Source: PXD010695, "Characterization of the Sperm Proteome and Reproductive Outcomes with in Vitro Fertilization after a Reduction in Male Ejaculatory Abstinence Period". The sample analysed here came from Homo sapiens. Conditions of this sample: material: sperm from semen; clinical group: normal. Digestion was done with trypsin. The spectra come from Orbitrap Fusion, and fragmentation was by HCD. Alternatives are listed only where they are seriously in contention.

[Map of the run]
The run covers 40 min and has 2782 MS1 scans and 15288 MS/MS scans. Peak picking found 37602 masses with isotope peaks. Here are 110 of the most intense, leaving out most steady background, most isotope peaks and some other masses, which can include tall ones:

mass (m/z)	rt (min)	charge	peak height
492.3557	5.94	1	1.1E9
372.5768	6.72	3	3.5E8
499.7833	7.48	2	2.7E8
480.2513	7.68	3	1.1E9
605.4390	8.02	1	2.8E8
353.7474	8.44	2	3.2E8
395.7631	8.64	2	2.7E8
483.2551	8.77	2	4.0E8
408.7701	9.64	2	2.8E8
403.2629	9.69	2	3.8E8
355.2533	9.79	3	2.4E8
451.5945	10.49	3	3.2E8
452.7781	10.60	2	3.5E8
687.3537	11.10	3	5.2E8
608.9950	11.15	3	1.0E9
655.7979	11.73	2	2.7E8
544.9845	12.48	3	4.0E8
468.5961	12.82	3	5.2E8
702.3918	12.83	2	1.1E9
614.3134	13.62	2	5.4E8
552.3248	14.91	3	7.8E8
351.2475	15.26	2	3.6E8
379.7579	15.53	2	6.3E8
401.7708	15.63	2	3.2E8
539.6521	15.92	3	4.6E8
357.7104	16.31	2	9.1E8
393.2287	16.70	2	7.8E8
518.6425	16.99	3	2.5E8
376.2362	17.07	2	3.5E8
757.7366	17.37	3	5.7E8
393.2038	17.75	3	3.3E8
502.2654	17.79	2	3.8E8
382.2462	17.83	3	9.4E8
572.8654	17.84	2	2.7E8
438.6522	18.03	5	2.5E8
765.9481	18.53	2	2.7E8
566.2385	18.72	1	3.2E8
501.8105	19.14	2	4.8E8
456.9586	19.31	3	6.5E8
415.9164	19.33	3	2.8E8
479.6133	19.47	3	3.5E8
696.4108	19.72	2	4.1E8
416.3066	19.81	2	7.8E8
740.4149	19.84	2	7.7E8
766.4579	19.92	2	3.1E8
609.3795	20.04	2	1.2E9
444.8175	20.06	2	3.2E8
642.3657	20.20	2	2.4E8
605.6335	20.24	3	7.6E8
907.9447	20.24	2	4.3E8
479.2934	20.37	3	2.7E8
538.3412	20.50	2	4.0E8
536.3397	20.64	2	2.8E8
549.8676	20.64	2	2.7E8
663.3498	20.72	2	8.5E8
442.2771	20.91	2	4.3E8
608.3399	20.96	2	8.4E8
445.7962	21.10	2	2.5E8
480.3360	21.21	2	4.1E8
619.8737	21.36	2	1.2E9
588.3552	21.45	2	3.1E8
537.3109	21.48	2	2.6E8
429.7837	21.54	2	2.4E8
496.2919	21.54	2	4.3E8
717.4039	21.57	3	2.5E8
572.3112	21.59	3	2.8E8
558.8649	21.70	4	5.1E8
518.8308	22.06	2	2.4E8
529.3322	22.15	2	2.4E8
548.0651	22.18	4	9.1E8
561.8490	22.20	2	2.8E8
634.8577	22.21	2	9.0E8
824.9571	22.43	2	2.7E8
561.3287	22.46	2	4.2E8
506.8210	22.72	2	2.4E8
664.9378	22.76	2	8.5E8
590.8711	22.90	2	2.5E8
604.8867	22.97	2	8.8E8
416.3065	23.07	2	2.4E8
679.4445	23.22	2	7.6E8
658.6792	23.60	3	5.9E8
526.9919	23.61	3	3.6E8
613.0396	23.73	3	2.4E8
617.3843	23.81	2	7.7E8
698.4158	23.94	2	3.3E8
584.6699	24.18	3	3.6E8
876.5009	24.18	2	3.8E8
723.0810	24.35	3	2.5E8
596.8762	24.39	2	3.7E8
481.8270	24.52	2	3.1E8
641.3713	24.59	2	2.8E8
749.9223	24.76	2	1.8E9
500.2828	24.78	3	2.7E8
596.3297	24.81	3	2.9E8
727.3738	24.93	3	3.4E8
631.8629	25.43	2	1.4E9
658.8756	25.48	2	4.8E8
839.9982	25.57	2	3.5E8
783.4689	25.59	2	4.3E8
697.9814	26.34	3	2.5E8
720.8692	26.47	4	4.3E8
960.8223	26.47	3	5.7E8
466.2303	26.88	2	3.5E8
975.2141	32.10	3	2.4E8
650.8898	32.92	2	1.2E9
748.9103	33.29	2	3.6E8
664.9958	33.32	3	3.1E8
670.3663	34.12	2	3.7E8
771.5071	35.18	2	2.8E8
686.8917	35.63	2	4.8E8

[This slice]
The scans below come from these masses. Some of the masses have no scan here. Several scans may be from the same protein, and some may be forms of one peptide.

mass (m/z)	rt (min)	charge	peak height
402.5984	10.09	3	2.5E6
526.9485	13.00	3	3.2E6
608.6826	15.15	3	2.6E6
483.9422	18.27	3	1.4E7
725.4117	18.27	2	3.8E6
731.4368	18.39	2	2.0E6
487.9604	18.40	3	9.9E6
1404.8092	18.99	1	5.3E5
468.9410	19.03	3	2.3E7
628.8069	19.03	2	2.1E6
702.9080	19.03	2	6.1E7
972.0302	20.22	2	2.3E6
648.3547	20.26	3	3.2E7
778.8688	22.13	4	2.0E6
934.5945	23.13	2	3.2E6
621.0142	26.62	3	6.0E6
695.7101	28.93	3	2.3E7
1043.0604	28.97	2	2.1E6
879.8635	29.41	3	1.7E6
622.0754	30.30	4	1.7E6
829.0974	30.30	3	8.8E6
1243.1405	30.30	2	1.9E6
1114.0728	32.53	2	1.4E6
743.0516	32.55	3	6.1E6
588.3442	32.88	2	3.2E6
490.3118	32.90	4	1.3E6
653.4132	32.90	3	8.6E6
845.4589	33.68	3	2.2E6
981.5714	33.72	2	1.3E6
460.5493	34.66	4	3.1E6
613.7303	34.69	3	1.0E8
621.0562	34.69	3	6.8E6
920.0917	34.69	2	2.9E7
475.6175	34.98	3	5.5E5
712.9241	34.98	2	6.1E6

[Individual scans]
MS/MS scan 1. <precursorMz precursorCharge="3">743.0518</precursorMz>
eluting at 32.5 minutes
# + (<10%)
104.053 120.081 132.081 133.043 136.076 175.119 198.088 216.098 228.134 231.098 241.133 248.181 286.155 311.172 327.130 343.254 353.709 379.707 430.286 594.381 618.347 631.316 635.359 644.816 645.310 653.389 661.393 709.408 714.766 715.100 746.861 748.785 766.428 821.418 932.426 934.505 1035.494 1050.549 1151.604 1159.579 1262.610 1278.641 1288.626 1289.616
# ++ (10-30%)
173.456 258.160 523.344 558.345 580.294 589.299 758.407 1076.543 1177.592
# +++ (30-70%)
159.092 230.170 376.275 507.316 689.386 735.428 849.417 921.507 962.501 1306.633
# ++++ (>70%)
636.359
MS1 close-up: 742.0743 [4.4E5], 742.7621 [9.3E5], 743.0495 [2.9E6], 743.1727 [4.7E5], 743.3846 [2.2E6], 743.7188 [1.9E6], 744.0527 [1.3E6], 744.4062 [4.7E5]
Peptide call: (+229.16)-LSQMC(+57.02)LNTEWVEMK(+229.16) (confident, 99%)
Ions assigned: 376.28: y1 | 507.32: y2 | 636.36: y3 | 735.43: y4 | 921.51: y5 | 1050.55: y6 | 1151.60: y7 | 343.25: b1 | 430.29: b2 | 558.35: b3 | 689.39: b4 | 849.42: b5 | 962.50: b6 | 1076.54: b7 | 1177.59: b8 | 1306.63: b9 | 618.35: y3-H2O | 1159.58: b8-H2O | 1288.63: b9-H2O | 1289.62: b9-NH3 | 661.39: a4 | 821.42: a5 | 934.51: a6 | 1278.64: a9 | 198.09: int. SQ-H2O | 216.10: int. SQ | 228.13: int. LN | 231.10: int. TE | 258.16: int. WV-CO | 286.16: int. WV | 104.05: imm(M) | 133.04: imm(C(cam)) | 159.09: imm(W) | 230.17: whole tag

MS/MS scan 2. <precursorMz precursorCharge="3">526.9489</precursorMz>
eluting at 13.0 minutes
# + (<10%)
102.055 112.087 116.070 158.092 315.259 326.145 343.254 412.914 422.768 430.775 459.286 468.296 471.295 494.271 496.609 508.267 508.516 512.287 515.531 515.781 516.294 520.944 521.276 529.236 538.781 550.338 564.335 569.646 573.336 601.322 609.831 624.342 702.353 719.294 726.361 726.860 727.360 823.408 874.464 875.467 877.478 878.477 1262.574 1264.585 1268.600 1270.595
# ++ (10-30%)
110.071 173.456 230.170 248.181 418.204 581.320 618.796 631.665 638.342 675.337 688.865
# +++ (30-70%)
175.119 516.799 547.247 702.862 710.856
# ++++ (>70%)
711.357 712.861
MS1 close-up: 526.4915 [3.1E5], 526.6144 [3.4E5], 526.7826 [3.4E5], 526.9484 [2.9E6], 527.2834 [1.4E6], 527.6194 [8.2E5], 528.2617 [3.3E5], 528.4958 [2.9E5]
Peptide call: (+229.16)-IC(+57.02)K(+229.16)GDEGGER (confident, 99%)
Ions assigned: 175.12: y1 | 418.20: y4 | 547.25: y5 | 719.29: y7 | 538.78: y8²⁺ | 618.80: y9²⁺ | 343.25: b1 | 430.78: b3²⁺ | 459.29: b4²⁺ | 516.80: b5²⁺ | 581.32: b6²⁺ | 609.83: b7²⁺ | 638.34: b8²⁺ | 702.86: b9²⁺ | 158.09: y1-NH3 | 529.24: y5-H2O | 601.32: b7-NH3²⁺ | 315.26: a1 | 520.94: precursor-H2O³⁺ | 521.28: precursor-NH3³⁺ | 102.06: imm(E) | 112.09: imm(R-NH3) | 230.17: whole tag

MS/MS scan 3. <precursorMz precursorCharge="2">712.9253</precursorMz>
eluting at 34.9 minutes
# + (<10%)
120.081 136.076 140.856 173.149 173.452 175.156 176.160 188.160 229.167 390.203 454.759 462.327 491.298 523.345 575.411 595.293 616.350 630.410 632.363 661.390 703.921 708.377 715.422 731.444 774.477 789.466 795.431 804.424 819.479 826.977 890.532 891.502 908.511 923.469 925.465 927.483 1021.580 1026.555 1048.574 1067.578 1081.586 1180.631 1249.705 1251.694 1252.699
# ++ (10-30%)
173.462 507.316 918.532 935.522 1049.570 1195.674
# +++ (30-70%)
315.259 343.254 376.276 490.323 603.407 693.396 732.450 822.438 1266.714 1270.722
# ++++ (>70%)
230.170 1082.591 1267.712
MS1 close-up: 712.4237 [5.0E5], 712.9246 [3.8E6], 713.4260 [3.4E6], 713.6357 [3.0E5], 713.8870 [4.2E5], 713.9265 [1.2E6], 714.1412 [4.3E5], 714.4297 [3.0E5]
Peptide call: (+229.16)-IFIEWMK(+229.16) (confident, 99%)
Ions assigned: 376.28: y1 | 507.32: y2 | 693.40: y3 | 822.44: y4 | 935.52: y5 | 1082.59: y6 | 343.25: b1 | 490.32: b2 | 603.41: b3 | 732.45: b4 | 918.53: b5 | 1049.57: b6 | 804.42: y4-H2O | 315.26: a1 | 462.33: a2 | 575.41: a3 | 890.53: a5 | 1021.58: a6 | 703.92: precursor-H2O²⁺ | 390.20: int. FIE | 120.08: imm(F) | 230.17: whole tag

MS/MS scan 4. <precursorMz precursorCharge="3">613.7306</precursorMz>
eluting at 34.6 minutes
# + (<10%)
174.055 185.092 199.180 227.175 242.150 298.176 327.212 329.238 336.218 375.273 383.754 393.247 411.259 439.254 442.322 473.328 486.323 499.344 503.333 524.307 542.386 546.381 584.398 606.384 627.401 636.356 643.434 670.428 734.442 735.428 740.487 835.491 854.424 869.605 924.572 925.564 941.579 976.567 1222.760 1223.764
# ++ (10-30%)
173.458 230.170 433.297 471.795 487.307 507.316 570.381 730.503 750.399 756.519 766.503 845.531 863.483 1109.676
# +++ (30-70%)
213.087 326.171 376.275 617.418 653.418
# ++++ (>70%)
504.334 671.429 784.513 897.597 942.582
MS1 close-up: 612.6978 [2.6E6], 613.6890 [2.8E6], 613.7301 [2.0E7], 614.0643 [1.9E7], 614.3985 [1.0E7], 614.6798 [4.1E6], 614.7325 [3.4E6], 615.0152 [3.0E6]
Peptide call: (+229.16)-VLGATLLPDLIQK(+229.16) (confident, 99%)
Ions assigned: 376.28: y1 | 504.33: y2 | 617.42: y3 | 730.50: y4 | 845.53: y5 | 942.58: y6 | 471.80: y6²⁺ | 329.24: b1 | 442.32: b2 | 499.34: b3 | 570.38: b4 | 671.43: b5 | 784.51: b6 | 897.60: b7 | 1109.68: b9 | 1222.76: b10 | 486.32: y2-H2O | 487.31: y2-NH3 | 924.57: y6-H2O | 653.42: b5-H2O | 766.50: b6-H2O | 542.39: a4 | 643.43: a5 | 756.52: a6 | 869.61: a7 | 185.09: int. PD-CO | 199.18: int. LL-CO | 213.09: int. PD | 227.18: int. LL | 242.15: int. IQ | 326.17: int. LPD | 439.25: int. LLPD | 230.17: whole tag | 1223.76: b10 13C

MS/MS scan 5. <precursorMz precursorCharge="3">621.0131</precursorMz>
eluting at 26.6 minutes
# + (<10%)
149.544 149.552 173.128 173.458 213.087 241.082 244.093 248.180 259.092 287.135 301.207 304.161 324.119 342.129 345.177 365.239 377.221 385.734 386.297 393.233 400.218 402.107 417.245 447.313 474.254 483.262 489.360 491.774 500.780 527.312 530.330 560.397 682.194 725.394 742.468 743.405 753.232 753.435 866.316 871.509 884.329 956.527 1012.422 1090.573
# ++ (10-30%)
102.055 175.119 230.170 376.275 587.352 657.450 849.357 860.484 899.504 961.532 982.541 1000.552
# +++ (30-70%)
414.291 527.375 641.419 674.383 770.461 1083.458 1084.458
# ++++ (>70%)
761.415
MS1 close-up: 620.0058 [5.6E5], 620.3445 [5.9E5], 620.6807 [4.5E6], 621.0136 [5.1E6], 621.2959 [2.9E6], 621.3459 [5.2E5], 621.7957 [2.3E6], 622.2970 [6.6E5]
Peptide call: (+229.16)-ALLNEETVSSGIIER at M+1 (confident, 99%)
Ions assigned: 175.12: y1 | 304.16: y2 | 417.25: y3 | 530.33: y4 | 587.35: y5 | 674.38: y6 | 761.42: y7 | 860.48: y8 | 961.53: y9 | 1090.57: y10 | 301.21: b1 | 414.29: b2 | 527.38: b3 | 641.42: b4 | 770.46: b5 | 899.50: b6 | 1000.55: b7 | 287.14: y2-NH3 | 400.22: y3-NH3 | 743.41: y7-H2O | 753.44: b5-NH3 | 982.54: b7-H2O | 386.30: a2 | 742.47: a5 | 871.51: a6 | 241.08: int. EE-H2O | 244.09: int. NE | 259.09: int. EE | 345.18: int. SSGI | 102.06: imm(E) | 230.17: whole tag

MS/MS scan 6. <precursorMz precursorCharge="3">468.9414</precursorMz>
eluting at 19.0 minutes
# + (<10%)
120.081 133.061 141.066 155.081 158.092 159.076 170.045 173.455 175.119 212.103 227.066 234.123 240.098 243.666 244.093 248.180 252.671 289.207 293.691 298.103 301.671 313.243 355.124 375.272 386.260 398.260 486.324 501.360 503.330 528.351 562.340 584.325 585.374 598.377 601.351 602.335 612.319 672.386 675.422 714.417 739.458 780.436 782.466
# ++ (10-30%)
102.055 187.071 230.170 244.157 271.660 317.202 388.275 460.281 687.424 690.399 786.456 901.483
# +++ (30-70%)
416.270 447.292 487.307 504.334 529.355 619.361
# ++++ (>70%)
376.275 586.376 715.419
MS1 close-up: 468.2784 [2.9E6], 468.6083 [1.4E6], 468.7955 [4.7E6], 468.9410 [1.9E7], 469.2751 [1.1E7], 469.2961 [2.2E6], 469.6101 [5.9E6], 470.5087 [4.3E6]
Peptide call: (+229.16)-SVLGEADQK(+229.16) (confident, 99%)
Ions assigned: 376.28: y1 | 504.33: y2 | 252.67: y2²⁺ | 619.36: y3 | 690.40: y4 | 317.20: b1 | 416.27: b2 | 529.36: b3 | 586.38: b4 | 715.42: b5 | 786.46: b6 | 901.48: b7 | 486.32: y2-H2O | 487.31: y2-NH3 | 244.16: y2-NH3²⁺ | 601.35: y3-H2O | 602.34: y3-NH3 | 301.67: y3-NH3²⁺ | 672.39: y4-H2O | 398.26: b2-H2O | 289.21: a1 | 388.28: a2 | 501.36: a3 | 687.42: a5 | 159.08: int. GE-CO | 187.07: int. GE | 244.09: int. DQ | 102.06: imm(E) | 230.17: whole tag

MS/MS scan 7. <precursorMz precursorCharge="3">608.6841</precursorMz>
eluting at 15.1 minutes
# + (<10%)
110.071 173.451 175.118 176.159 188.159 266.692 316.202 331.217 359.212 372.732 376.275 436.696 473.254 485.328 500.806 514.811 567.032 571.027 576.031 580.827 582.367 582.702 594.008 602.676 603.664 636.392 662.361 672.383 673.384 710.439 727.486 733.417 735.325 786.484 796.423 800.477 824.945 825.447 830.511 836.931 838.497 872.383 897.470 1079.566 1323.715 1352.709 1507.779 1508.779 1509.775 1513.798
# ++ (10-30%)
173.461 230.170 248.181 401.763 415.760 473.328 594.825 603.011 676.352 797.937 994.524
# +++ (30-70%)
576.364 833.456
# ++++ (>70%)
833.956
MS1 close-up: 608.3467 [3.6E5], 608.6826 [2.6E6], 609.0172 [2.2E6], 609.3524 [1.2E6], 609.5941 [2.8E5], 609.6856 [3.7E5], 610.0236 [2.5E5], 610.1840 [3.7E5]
Peptide call: (+229.16)-ENK(+229.16)PTC(+57.02)YPK(+229.16) (confident, 99%)
Ions assigned: 376.28: y1 | 473.33: y2 | 636.39: y3 | 796.42: y4 | 897.47: y5 | 994.52: y6 | 733.42: y8²⁺ | 359.21: b1 | 473.25: b2 | 830.51: b3 | 415.76: b3²⁺ | 514.81: b5²⁺ | 594.83: b6²⁺ | 676.35: b7²⁺ | 331.22: a1 | 602.68: precursor-H2O³⁺ | 603.01: precursor-NH3³⁺ | 230.17: whole tag
Probable second peptide in the scan: (+229.16)-VVGPQQLHSETNER (3+, m/z 608.33): 175.12: y1 | 485.33: b3 | 710.44: b5 | 735.33: y6 | 838.50: b6 | 872.38: y7

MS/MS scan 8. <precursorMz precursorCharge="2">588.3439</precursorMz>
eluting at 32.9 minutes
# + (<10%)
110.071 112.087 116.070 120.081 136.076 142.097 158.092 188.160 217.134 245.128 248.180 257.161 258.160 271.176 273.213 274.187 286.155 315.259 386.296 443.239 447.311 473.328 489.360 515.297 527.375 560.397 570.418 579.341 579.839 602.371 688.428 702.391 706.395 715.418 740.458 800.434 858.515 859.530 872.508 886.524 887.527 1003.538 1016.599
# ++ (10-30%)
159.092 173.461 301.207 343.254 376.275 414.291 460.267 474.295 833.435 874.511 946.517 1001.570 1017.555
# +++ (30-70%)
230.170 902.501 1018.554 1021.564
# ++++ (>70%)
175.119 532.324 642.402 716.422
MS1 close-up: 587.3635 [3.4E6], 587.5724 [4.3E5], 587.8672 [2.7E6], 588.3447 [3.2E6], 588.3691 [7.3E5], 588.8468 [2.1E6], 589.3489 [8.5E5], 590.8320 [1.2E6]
Peptide call: (+229.16)-LMLEWVR (probable, 90%)
Ions assigned: 175.12: y1 | 274.19: y2 | 460.27: y3 | 702.39: y5 | 833.44: y6 | 343.25: b1 | 474.30: b2 | 716.42: b4 | 902.50: b5 | 1001.57: b6 | 158.09: y1-NH3 | 257.16: y2-NH3 | 443.24: y3-NH3 | 286.16: y4-H2O²⁺ | 315.26: a1 | 688.43: a4 | 874.51: a5 | 579.34: precursor-H2O²⁺ | 112.09: imm(R-NH3) | 159.09: imm(W) | 230.17: whole tag | 579.84: precursor-H2O²⁺ 13C
Probable second peptide in the scan: (+229.16)-ALLDPFLR (2+, m/z 587.36): 414.29: b2 | 527.38: b3 | 532.32: y4 | 642.40: b4 | 886.52: b6

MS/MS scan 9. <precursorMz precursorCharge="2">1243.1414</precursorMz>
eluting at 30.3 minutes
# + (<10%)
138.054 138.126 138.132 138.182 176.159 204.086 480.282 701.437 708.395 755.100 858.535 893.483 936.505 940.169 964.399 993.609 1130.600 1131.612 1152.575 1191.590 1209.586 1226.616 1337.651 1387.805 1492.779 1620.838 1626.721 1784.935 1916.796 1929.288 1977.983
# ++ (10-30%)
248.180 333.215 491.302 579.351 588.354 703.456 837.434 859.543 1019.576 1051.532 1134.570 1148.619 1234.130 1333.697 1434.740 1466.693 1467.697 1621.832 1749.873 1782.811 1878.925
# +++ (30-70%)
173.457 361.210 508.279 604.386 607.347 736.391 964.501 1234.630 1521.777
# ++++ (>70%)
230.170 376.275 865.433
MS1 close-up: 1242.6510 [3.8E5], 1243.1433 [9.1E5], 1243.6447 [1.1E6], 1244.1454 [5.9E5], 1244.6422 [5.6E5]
Peptide call: (+229.16)-MFVEEVSTGQEC(+57.02)GVVLDK(+229.16) (confident, 99%)
Ions assigned: 376.28: y1 | 491.30: y2 | 604.39: y3 | 703.46: y4 | 859.54: y6 | 1019.58: y7 | 1148.62: y8 | 1333.70: y10 | 1434.74: y11 | 1521.78: y12 | 1620.84: y13 | 1749.87: y14 | 1878.93: y15 | 1977.98: y16 | 361.21: b1 | 508.28: b2 | 607.35: b3 | 736.39: b4 | 865.43: b5 | 964.50: b6 | 1051.53: b7 | 1152.58: b8 | 1209.59: b9 | 1337.65: b10 | 1466.69: b11 | 1626.72: b12 | 1782.81: b14 | 1130.60: y8-H2O | 1134.57: b8-H2O | 1191.59: b9-H2O | 333.22: a1 | 480.28: a2 | 579.35: a3 | 708.40: a4 | 837.43: a5 | 936.51: a6 | 1234.13: precursor-H2O²⁺ | 1234.63: precursor-NH3²⁺ | 230.17: whole tag | 1131.61: y8-H2O 13C | 1467.70: b11 13C | 1621.83: y13 13C

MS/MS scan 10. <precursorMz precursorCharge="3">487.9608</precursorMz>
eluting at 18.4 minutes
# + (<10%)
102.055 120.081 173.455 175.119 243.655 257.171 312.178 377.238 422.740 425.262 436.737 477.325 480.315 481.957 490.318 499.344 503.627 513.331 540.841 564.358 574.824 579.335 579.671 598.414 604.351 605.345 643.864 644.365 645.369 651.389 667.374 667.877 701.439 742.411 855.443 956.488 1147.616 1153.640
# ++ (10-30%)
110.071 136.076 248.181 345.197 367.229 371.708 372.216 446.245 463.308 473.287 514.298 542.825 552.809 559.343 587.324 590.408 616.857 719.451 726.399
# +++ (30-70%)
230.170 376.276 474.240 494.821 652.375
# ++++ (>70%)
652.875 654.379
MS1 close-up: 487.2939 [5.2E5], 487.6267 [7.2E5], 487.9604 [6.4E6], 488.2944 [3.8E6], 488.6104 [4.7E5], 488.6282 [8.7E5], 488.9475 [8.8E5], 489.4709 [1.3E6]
Peptide call: (+229.16)-DELRETLK(+229.16) (confident, 99%)
Ions assigned: 376.28: y1 | 590.41: y3 | 719.45: y4 | 494.82: y6²⁺ | 559.34: y7²⁺ | 345.20: b1 | 474.24: b2 | 587.32: b3 | 372.22: b4²⁺ | 436.74: b5²⁺ | 701.44: y4-H2O | 726.40: b4-NH3 | 855.44: b5-NH3 | 956.49: b6-NH3 | 446.25: a2 | 481.96: precursor-H2O³⁺ | 102.06: imm(E) | 230.17: whole tag

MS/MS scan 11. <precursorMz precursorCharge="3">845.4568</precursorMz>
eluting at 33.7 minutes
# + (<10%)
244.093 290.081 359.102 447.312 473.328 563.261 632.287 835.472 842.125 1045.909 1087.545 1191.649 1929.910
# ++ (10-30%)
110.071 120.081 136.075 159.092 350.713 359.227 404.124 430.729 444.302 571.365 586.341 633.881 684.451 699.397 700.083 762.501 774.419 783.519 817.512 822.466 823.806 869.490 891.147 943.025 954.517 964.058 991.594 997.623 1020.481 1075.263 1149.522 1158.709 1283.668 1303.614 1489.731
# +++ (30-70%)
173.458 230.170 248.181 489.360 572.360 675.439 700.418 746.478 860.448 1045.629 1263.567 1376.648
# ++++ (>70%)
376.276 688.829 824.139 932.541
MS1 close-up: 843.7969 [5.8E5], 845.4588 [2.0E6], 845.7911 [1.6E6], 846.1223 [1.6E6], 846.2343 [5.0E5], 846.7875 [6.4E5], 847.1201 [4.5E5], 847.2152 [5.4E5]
Peptide call: (+229.16)-TIQQC(+57.02)C(+57.02)ENILLN(+0.98)AAWLK(+229.16) (confident, 99%)
Ions assigned: 376.28: y1 | 489.36: y2 | 675.44: y3 | 746.48: y4 | 817.51: y5 | 932.54: y6 | 1045.63: y7 | 1158.71: y8 | 444.30: b2 | 572.36: b3 | 700.42: b4 | 860.45: b5 | 1020.48: b6 | 1149.52: b7 | 1263.57: b8 | 1376.65: b9 | 1489.73: b10 | 244.09: int. EN | 290.08: int. C(+57.02)E | 404.12: int. C(+57.02)EN | 159.09: imm(W) | 230.17: whole tag

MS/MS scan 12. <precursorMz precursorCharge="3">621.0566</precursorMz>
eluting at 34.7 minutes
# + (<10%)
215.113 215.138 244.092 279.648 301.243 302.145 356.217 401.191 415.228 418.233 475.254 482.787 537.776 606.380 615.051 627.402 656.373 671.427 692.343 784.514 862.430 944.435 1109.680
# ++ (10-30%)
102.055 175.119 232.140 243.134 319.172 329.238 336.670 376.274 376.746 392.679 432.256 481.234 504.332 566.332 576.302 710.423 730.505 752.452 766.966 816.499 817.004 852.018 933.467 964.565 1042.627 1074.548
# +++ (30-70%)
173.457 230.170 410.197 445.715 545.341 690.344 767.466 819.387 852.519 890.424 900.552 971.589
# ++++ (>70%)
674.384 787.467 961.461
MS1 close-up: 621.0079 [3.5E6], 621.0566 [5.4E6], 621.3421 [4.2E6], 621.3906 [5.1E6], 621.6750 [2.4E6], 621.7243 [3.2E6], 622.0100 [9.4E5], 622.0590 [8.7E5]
Peptide call: (+229.16)-VLGATLLPDLIQK(+229.16) plus a sodium ion in place of a proton (+21.982 Da), site not determined (possible, 40%); alternatively something unlisted (possible, 60%)
Ions assigned: 376.27: y1 | 504.33: y2 | 730.51: y4 | 964.57: y6 | 482.79: y6²⁺ | 710.42: y11²⁺ | 766.97: y12²⁺ | 329.24: b1 | 671.43: b5 | 784.51: b6 | 301.24: a1 | 615.05: precursor-H2O³⁺ | 230.17: whole tag | 767.47: y12²⁺ 13C

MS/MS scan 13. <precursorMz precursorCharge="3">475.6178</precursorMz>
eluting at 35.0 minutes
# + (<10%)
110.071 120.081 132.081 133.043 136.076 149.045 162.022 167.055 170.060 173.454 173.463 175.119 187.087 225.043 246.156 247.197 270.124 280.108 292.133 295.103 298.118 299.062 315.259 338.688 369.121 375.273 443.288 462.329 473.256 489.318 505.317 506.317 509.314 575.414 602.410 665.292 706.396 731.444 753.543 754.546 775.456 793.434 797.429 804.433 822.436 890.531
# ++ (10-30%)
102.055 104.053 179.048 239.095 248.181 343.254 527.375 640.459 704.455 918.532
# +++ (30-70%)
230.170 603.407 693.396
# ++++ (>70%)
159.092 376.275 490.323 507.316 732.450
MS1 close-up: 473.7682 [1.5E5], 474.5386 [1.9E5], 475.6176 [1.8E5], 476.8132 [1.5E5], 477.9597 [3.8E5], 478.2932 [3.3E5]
Same neutral mass as scan 3, at another charge and at about the same time. The peaks in common include scan 3's b2, b3, b4, b5, y1, y2, y3 and y4.
Peptide call: (+229.16)-IFIEWMK(+229.16) (confident, 99%)
Ions assigned: 376.28: y1 | 507.32: y2 | 693.40: y3 | 822.44: y4 | 343.25: b1 | 490.32: b2 | 603.41: b3 | 732.45: b4 | 918.53: b5 | 338.69: y3-NH3²⁺ | 804.43: y4-H2O | 315.26: a1 | 462.33: a2 | 575.41: a3 | 704.46: a4 | 890.53: a5 | 102.06: imm(E) | 104.05: imm(M) | 120.08: imm(F) | 159.09: imm(W) | 230.17: whole tag

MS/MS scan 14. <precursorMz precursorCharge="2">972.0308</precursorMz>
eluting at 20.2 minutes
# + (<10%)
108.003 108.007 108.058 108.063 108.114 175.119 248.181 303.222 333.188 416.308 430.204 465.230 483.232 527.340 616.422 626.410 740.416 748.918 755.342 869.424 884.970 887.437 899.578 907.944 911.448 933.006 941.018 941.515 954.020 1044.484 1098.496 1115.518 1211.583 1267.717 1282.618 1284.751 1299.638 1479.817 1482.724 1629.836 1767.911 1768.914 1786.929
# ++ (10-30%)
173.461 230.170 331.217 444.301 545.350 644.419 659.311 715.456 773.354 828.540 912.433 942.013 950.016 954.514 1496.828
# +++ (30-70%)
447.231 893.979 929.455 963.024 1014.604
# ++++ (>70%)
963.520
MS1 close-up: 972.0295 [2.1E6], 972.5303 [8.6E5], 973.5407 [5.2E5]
Peptide call: (+229.16)-TITVALADGGRPDNTGR (confident, 99%)
Ions assigned: 175.12: y1 | 333.19: y3 | 447.23: y4 | 659.31: y6 | 929.46: y9 | 465.23: y9²⁺ | 1044.48: y10 | 1115.52: y11 | 1299.64: y13 | 331.22: b1 | 444.30: b2 | 545.35: b3 | 644.42: b4 | 715.46: b5 | 828.54: b6 | 899.58: b7 | 1014.60: b8 | 1284.75: b11 | 1496.83: b13 | 748.92: b13²⁺ | 884.97: b16²⁺ | 430.20: y4-NH3 | 911.45: y9-H2O | 912.43: y9-NH3 | 1098.50: y11-NH3 | 1211.58: y12-NH3 | 1282.62: y13-NH3 | 1482.72: y15-NH3 | 527.34: b3-H2O | 626.41: b4-H2O | 1267.72: b11-NH3 | 303.22: a1 | 416.31: a2 | 616.42: a4 | 963.02: precursor-H2O²⁺ | 963.52: precursor-NH3²⁺ | 483.23: int. RPDN | 230.17: whole tag

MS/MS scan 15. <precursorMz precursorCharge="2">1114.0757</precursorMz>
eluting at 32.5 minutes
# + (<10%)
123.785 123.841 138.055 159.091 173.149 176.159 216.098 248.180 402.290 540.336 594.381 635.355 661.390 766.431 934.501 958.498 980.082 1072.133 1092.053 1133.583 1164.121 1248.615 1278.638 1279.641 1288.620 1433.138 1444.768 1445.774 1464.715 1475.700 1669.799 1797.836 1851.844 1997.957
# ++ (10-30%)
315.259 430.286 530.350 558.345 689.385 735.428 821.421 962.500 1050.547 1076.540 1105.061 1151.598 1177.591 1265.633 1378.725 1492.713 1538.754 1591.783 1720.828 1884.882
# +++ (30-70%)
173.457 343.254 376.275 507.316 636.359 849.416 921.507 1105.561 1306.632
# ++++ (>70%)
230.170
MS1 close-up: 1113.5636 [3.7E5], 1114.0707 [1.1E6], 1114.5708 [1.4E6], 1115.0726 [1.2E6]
The same neutral mass as scan 1, at another charge and at about the same time. The peaks in common include scan 1's b9, y1, y2, y3, y4, y5, y6 and y7.
Peptide call: (+229.16)-LSQMC(+57.02)LNTEWVEMK(+229.16) (confident, 99%)
Ions assigned: 376.28: y1 | 507.32: y2 | 636.36: y3 | 735.43: y4 | 921.51: y5 | 1050.55: y6 | 1151.60: y7 | 1265.63: y8 | 1378.73: y9 | 1538.75: y10 | 1669.80: y11 | 1884.88: y13 | 343.25: b1 | 430.29: b2 | 558.35: b3 | 689.39: b4 | 849.42: b5 | 962.50: b6 | 1076.54: b7 | 1177.59: b8 | 1306.63: b9 | 1492.71: b10 | 1591.78: b11 | 1720.83: b12 | 1133.58: y7-H2O | 1248.62: y8-NH3 | 540.34: b3-H2O | 1288.62: b9-H2O | 315.26: a1 | 402.29: a2 | 530.35: a3 | 661.39: a4 | 821.42: a5 | 934.50: a6 | 1278.64: a9 | 1464.72: a10 | 1105.06: precursor-H2O²⁺ | 1105.56: precursor-NH3²⁺ | 216.10: int. SQ | 159.09: imm(W) | 230.17: whole tag | 1279.64: a9 13C

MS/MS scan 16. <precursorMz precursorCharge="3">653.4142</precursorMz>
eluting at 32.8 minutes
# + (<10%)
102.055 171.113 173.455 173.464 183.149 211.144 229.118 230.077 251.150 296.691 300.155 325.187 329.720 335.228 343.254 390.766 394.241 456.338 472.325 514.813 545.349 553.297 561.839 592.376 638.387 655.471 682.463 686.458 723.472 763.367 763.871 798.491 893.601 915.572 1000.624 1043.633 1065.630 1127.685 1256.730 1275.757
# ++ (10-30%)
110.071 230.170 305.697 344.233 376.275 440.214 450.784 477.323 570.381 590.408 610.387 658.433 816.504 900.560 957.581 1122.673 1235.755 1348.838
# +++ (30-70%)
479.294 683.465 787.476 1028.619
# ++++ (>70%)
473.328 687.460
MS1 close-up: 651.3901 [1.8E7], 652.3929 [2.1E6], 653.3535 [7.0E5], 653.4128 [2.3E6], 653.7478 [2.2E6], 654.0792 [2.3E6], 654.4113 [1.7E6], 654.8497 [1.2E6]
Peptide call: (+229.16)-LLNIPINDIIHPK(+229.16) (confident, 99%)
Ions assigned: 376.28: y1 | 473.33: y2 | 610.39: y3 | 305.70: y3²⁺ | 723.47: y4 | 1065.63: y7 | 1275.76: y9 | 638.39: y9²⁺ | 343.25: b1 | 456.34: b2 | 570.38: b3 | 683.47: b4 | 893.60: b6 | 1122.67: b8 | 1235.76: b9 | 1348.84: b10 | 592.38: y3-H2O | 655.47: a4 | 325.19: int. NIP | 440.21: int. PIND | 553.30: int. PINDI | 110.07: imm(H) | 230.17: whole tag

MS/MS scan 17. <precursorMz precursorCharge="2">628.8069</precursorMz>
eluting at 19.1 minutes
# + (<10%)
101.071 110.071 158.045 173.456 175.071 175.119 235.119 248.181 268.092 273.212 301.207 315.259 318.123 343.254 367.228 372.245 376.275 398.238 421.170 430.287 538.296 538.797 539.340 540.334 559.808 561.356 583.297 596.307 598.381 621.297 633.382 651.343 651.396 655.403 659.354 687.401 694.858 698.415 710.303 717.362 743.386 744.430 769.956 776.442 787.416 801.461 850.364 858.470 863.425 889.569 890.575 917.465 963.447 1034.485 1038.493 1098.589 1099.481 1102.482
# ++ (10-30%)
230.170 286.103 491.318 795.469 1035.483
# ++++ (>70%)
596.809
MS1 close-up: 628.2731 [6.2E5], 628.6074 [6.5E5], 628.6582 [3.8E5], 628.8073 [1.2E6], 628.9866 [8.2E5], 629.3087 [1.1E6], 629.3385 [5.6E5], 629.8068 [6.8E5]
Peptide call: (+229.16)-LGM(+15.99)GFGNC(+57.02)R (probable, 90%)
Ions assigned: 175.12: y1 | 710.30: y6 | 343.25: b1 | 318.12: y2-NH3 | 850.36: y8-CH4SO | 540.33: b4-CH4SO | 687.40: b5-CH4SO | 744.43: b6-CH4SO | 858.47: b7-CH4SO | 315.26: a1 | 596.81: precursor-CH4SO²⁺ | 230.17: whole tag

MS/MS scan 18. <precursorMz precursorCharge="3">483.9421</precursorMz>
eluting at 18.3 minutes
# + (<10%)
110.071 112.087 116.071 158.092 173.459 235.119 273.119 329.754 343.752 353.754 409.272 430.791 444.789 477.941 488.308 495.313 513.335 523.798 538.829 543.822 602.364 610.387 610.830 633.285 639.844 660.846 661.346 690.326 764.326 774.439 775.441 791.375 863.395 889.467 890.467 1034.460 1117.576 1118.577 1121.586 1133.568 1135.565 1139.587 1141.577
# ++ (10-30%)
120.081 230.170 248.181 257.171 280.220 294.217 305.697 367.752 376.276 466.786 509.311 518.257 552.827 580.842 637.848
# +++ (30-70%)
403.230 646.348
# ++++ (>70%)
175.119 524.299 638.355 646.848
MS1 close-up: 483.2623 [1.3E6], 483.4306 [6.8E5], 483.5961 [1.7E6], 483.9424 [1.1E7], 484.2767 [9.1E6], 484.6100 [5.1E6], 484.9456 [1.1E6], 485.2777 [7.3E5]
Peptide call: (+229.16)-K(+229.16)VMDDLDR (confident, 99%)
Ions assigned: 175.12: y1 | 403.23: y3 | 518.26: y4 | 633.29: y5 | 764.33: y6 | 863.40: y7 | 294.22: b1²⁺ | 343.75: b2²⁺ | 409.27: b3²⁺ | 466.79: b4²⁺ | 524.30: b5²⁺ | 580.84: b6²⁺ | 638.36: b7²⁺ | 158.09: y1-NH3 | 273.12: y2-NH3 | 477.94: precursor-H2O³⁺ | 112.09: imm(R-NH3) | 230.17: whole tag

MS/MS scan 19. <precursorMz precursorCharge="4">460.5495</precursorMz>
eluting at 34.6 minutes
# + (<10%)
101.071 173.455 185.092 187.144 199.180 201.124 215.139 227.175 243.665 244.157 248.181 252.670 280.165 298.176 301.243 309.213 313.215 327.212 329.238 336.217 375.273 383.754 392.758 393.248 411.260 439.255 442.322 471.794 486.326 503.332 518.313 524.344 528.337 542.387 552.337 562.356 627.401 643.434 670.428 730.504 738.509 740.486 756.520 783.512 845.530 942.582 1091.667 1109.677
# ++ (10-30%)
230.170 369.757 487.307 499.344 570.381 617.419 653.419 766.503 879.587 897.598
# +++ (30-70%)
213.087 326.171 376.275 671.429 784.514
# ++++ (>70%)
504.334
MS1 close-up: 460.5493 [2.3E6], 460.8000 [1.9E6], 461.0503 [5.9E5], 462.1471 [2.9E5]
Same neutral mass as scan 4, at another charge and at about the same time. Recurring here: scan 4's b9, y1, y2, y3, y4, y5, y6 and y6²⁺.
Peptide call: (+229.16)-VLGATLLPDLIQK(+229.16) (confident, 99%)
Ions assigned: 376.28: y1 | 504.33: y2 | 252.67: y2²⁺ | 617.42: y3 | 309.21: y3²⁺ | 730.50: y4 | 845.53: y5 | 942.58: y6 | 471.79: y6²⁺ | 528.34: y7²⁺ | 329.24: b1 | 442.32: b2 | 499.34: b3 | 570.38: b4 | 671.43: b5 | 784.51: b6 | 897.60: b7 | 1109.68: b9 | 486.33: y2-H2O | 487.31: y2-NH3 | 244.16: y2-NH3²⁺ | 653.42: b5-H2O | 766.50: b6-H2O | 879.59: b7-H2O | 1091.67: b9-H2O | 301.24: a1 | 542.39: a4 | 643.43: a5 | 756.52: a6 | 185.09: int. PD-CO | 187.14: int. TL-CO | 199.18: int. LL-CO | 213.09: int. PD | 215.14: int. TL | 227.18: int. LL | 326.17: int. LPD | 439.26: int. LLPD | 101.07: imm(Q) | 230.17: whole tag

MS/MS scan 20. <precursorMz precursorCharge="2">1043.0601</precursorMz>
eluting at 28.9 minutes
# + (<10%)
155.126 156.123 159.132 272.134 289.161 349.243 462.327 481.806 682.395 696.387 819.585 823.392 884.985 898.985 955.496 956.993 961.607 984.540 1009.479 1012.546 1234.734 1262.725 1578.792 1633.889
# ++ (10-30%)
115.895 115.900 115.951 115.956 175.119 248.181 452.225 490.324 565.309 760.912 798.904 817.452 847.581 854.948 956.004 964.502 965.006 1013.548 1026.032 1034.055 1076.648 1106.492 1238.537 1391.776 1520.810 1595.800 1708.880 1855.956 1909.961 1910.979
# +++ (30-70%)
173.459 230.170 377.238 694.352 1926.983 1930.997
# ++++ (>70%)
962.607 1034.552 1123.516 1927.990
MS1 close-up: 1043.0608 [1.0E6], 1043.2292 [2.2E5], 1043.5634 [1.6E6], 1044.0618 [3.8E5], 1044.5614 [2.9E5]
Peptide call: (+229.16)-FIK(+229.16)DNWEELYNR (confident, 99%)
Ions assigned: 175.12: y1 | 289.16: y2 | 452.23: y3 | 565.31: y4 | 694.35: y5 | 823.39: y6 | 1009.48: y7 | 1123.52: y8 | 1238.54: y9 | 1595.80: y10 | 1708.88: y11 | 854.95: y11²⁺ | 377.24: b1 | 490.32: b2 | 847.58: b3 | 962.61: b4 | 1076.65: b5 | 1262.73: b6 | 1391.78: b7 | 696.39: b7²⁺ | 1520.81: b8 | 760.91: b8²⁺ | 1633.89: b9 | 817.45: b9²⁺ | 898.99: b10²⁺ | 956.00: b11²⁺ | 272.13: y2-NH3 | 1106.49: y8-NH3 | 1578.79: y10-NH3 | 349.24: a1 | 462.33: a2 | 819.59: a3 | 1234.73: a6 | 1034.06: precursor-H2O²⁺ | 1034.55: precursor-NH3²⁺ | 230.17: whole tag

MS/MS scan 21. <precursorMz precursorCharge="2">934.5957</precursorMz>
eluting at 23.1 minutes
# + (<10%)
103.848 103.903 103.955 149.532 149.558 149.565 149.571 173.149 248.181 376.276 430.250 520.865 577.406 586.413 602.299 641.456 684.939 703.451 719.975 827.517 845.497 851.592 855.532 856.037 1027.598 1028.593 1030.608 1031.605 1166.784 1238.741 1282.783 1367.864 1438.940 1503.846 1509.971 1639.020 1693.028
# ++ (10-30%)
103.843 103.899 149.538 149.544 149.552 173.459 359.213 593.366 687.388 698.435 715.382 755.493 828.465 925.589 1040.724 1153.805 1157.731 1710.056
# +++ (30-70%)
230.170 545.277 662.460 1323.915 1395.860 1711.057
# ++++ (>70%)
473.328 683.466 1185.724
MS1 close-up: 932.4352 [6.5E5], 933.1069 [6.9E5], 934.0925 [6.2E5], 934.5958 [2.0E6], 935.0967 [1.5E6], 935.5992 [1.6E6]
Peptide call: (+229.16)-EADGILK(+229.16)PLPK(+229.16) (confident, 99%)
Ions assigned: 376.28: y1 | 473.33: y2 | 586.41: y3 | 683.47: y4 | 1040.72: y5 | 520.87: y5²⁺ | 1153.81: y6 | 577.41: y6²⁺ | 1323.92: y8 | 662.46: y8²⁺ | 1438.94: y9 | 719.98: y9²⁺ | 1509.97: y10 | 755.49: y10²⁺ | 359.21: b1 | 430.25: b2 | 545.28: b3 | 602.30: b4 | 715.38: b5 | 828.47: b6 | 1185.72: b7 | 593.37: b7²⁺ | 1282.78: b8 | 1395.86: b9 | 698.44: b9²⁺ | 687.39: a5 | 1157.73: a7 | 1367.86: a9 | 925.59: precursor-H2O²⁺ | 641.46: int. GILK(+229.16) | 230.17: whole tag

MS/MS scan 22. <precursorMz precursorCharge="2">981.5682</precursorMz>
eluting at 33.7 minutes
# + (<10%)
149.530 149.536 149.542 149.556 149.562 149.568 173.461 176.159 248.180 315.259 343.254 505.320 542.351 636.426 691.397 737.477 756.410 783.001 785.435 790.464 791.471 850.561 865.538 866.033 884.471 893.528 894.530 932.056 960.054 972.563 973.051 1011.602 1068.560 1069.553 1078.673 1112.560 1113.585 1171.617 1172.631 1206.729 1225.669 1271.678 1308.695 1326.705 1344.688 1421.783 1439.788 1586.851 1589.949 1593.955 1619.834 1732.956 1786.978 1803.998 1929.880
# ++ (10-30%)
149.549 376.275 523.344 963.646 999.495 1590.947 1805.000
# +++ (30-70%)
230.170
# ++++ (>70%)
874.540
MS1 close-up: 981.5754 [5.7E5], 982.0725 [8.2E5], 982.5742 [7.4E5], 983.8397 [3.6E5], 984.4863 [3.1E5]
Peptide call: (+42.01)-GDPSK(+229.16)QDILTIFK(+229.16) (confident, 99%)
Ions assigned: 376.28: y1 | 523.34: y2 | 636.43: y3 | 737.48: y4 | 850.56: y5 | 963.65: y6 | 1078.67: y7 | 1206.73: y8 | 874.54: y11²⁺ | 932.06: y12²⁺ | 756.41: b5 | 884.47: b6 | 999.50: b7 | 1225.67: b9 | 1326.71: b10 | 1439.79: b11 | 1586.85: b12 | 865.54: y11-H2O²⁺ | 866.03: y11-NH3²⁺ | 1308.70: b10-H2O | 1421.78: b11-H2O | 972.56: precursor-H2O²⁺ | 973.05: precursor-NH3²⁺ | 542.35: int. PSK(+229.16) | 785.44: int. PSK(+229.16)QD | 230.17: whole tag

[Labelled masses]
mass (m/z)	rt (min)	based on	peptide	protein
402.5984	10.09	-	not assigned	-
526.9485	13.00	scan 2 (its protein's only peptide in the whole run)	(+229.16)-IC(+57.02)K(+229.16)GDEGGER	SEMA4B (rests on one peptide)
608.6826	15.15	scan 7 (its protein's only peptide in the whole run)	(+229.16)-ENK(+229.16)PTC(+57.02)YPK(+229.16)	USP8 (rests on one peptide)
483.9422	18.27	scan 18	(+229.16)-K(+229.16)VMDDLDR	AARS1
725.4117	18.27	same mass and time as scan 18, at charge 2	(+229.16)-K(+229.16)VMDDLDR	AARS1
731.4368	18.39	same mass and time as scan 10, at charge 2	(+229.16)-DELRETLK(+229.16)	AARS1
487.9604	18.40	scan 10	(+229.16)-DELRETLK(+229.16)	AARS1
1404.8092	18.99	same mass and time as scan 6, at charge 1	(+229.16)-SVLGEADQK(+229.16)	AARS1
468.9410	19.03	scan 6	(+229.16)-SVLGEADQK(+229.16)	AARS1
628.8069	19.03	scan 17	(+229.16)-LGM(+15.99)GFGNC(+57.02)R	ARFGAP3
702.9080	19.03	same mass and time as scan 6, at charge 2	(+229.16)-SVLGEADQK(+229.16)	AARS1
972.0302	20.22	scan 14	(+229.16)-TITVALADGGRPDNTGR	AARS1
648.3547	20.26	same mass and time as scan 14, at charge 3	(+229.16)-TITVALADGGRPDNTGR	AARS1
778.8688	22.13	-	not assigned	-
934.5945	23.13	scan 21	(+229.16)-EADGILK(+229.16)PLPK(+229.16)	AARS1
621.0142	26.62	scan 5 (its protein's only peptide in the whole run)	(+229.16)-ALLNEETVSSGIIER at M+1	CFAP95 (rests on one peptide)
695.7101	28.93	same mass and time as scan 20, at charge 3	(+229.16)-FIK(+229.16)DNWEELYNR	NPEPPS
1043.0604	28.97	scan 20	(+229.16)-FIK(+229.16)DNWEELYNR	NPEPPS
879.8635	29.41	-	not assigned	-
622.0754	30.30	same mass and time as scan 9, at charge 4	(+229.16)-MFVEEVSTGQEC(+57.02)GVVLDK(+229.16)	AARS1
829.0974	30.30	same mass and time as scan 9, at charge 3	(+229.16)-MFVEEVSTGQEC(+57.02)GVVLDK(+229.16)	AARS1
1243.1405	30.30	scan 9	(+229.16)-MFVEEVSTGQEC(+57.02)GVVLDK(+229.16)	AARS1
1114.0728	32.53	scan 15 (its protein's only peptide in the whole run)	(+229.16)-LSQMC(+57.02)LNTEWVEMK(+229.16)	CFAP95 (rests on one peptide)
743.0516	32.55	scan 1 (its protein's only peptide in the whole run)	(+229.16)-LSQMC(+57.02)LNTEWVEMK(+229.16)	CFAP95 (rests on one peptide)
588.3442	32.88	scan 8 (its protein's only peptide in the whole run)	(+229.16)-LMLEWVR	SAAL1 (rests on one peptide)
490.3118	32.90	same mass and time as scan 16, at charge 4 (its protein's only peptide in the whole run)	(+229.16)-LLNIPINDIIHPK(+229.16)	DNAJB13 (rests on one peptide)
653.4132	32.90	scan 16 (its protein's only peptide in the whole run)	(+229.16)-LLNIPINDIIHPK(+229.16)	DNAJB13 (rests on one peptide)
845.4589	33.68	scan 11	(+229.16)-TIQQC(+57.02)C(+57.02)ENILLN(+0.98)AAWLK(+229.16)	NPEPPS
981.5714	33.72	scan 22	(+42.01)-GDPSK(+229.16)QDILTIFK(+229.16)	ARFGAP3
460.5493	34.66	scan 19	(+229.16)-VLGATLLPDLIQK(+229.16)	NPEPPS
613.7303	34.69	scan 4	(+229.16)-VLGATLLPDLIQK(+229.16)	NPEPPS
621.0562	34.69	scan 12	(+229.16)-VLGATLLPDLIQK(+229.16) and a sodium ion in place of a proton (+21.982 Da), position not fixed by the fragments (only a guess)	NPEPPS, if the peptide is right
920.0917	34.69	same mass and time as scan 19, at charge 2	(+229.16)-VLGATLLPDLIQK(+229.16)	NPEPPS
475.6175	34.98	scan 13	(+229.16)-IFIEWMK(+229.16)	ACSS2
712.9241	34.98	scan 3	(+229.16)-IFIEWMK(+229.16)	ACSS2

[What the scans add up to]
- Scans 1, 5 and 15: 2 peptides of Cilia- and flagella-associated protein 95 (CFAP95, Q5VTT2). These scans cover residues 97-110 and 113-127 of its 229 residues.
- Scans 4, 11, 19 and 20: 3 peptides of Puromycin-sensitive aminopeptidase (NPEPPS, P55786). These scans cover residues 782-794, 830-841 and 883-899 of its 919 residues. Scan 12 may belong here too.
- Scans 6, 9, 10, 14, 18 and 21: 6 peptides of Alanine--tRNA ligase, cytoplasmic (AARS1, P49588). These scans cover residues 225-235, 304-320, 514-531, 617-625, 813-820 and 824-831 of its 968 residues.
- Scans 17 and 22: 2 peptides of ADP-ribosylation factor GTPase-activating protein 3 (ARFGAP3, Q9NP61). These scans cover residues 2-14 and 305-313 of its 516 residues.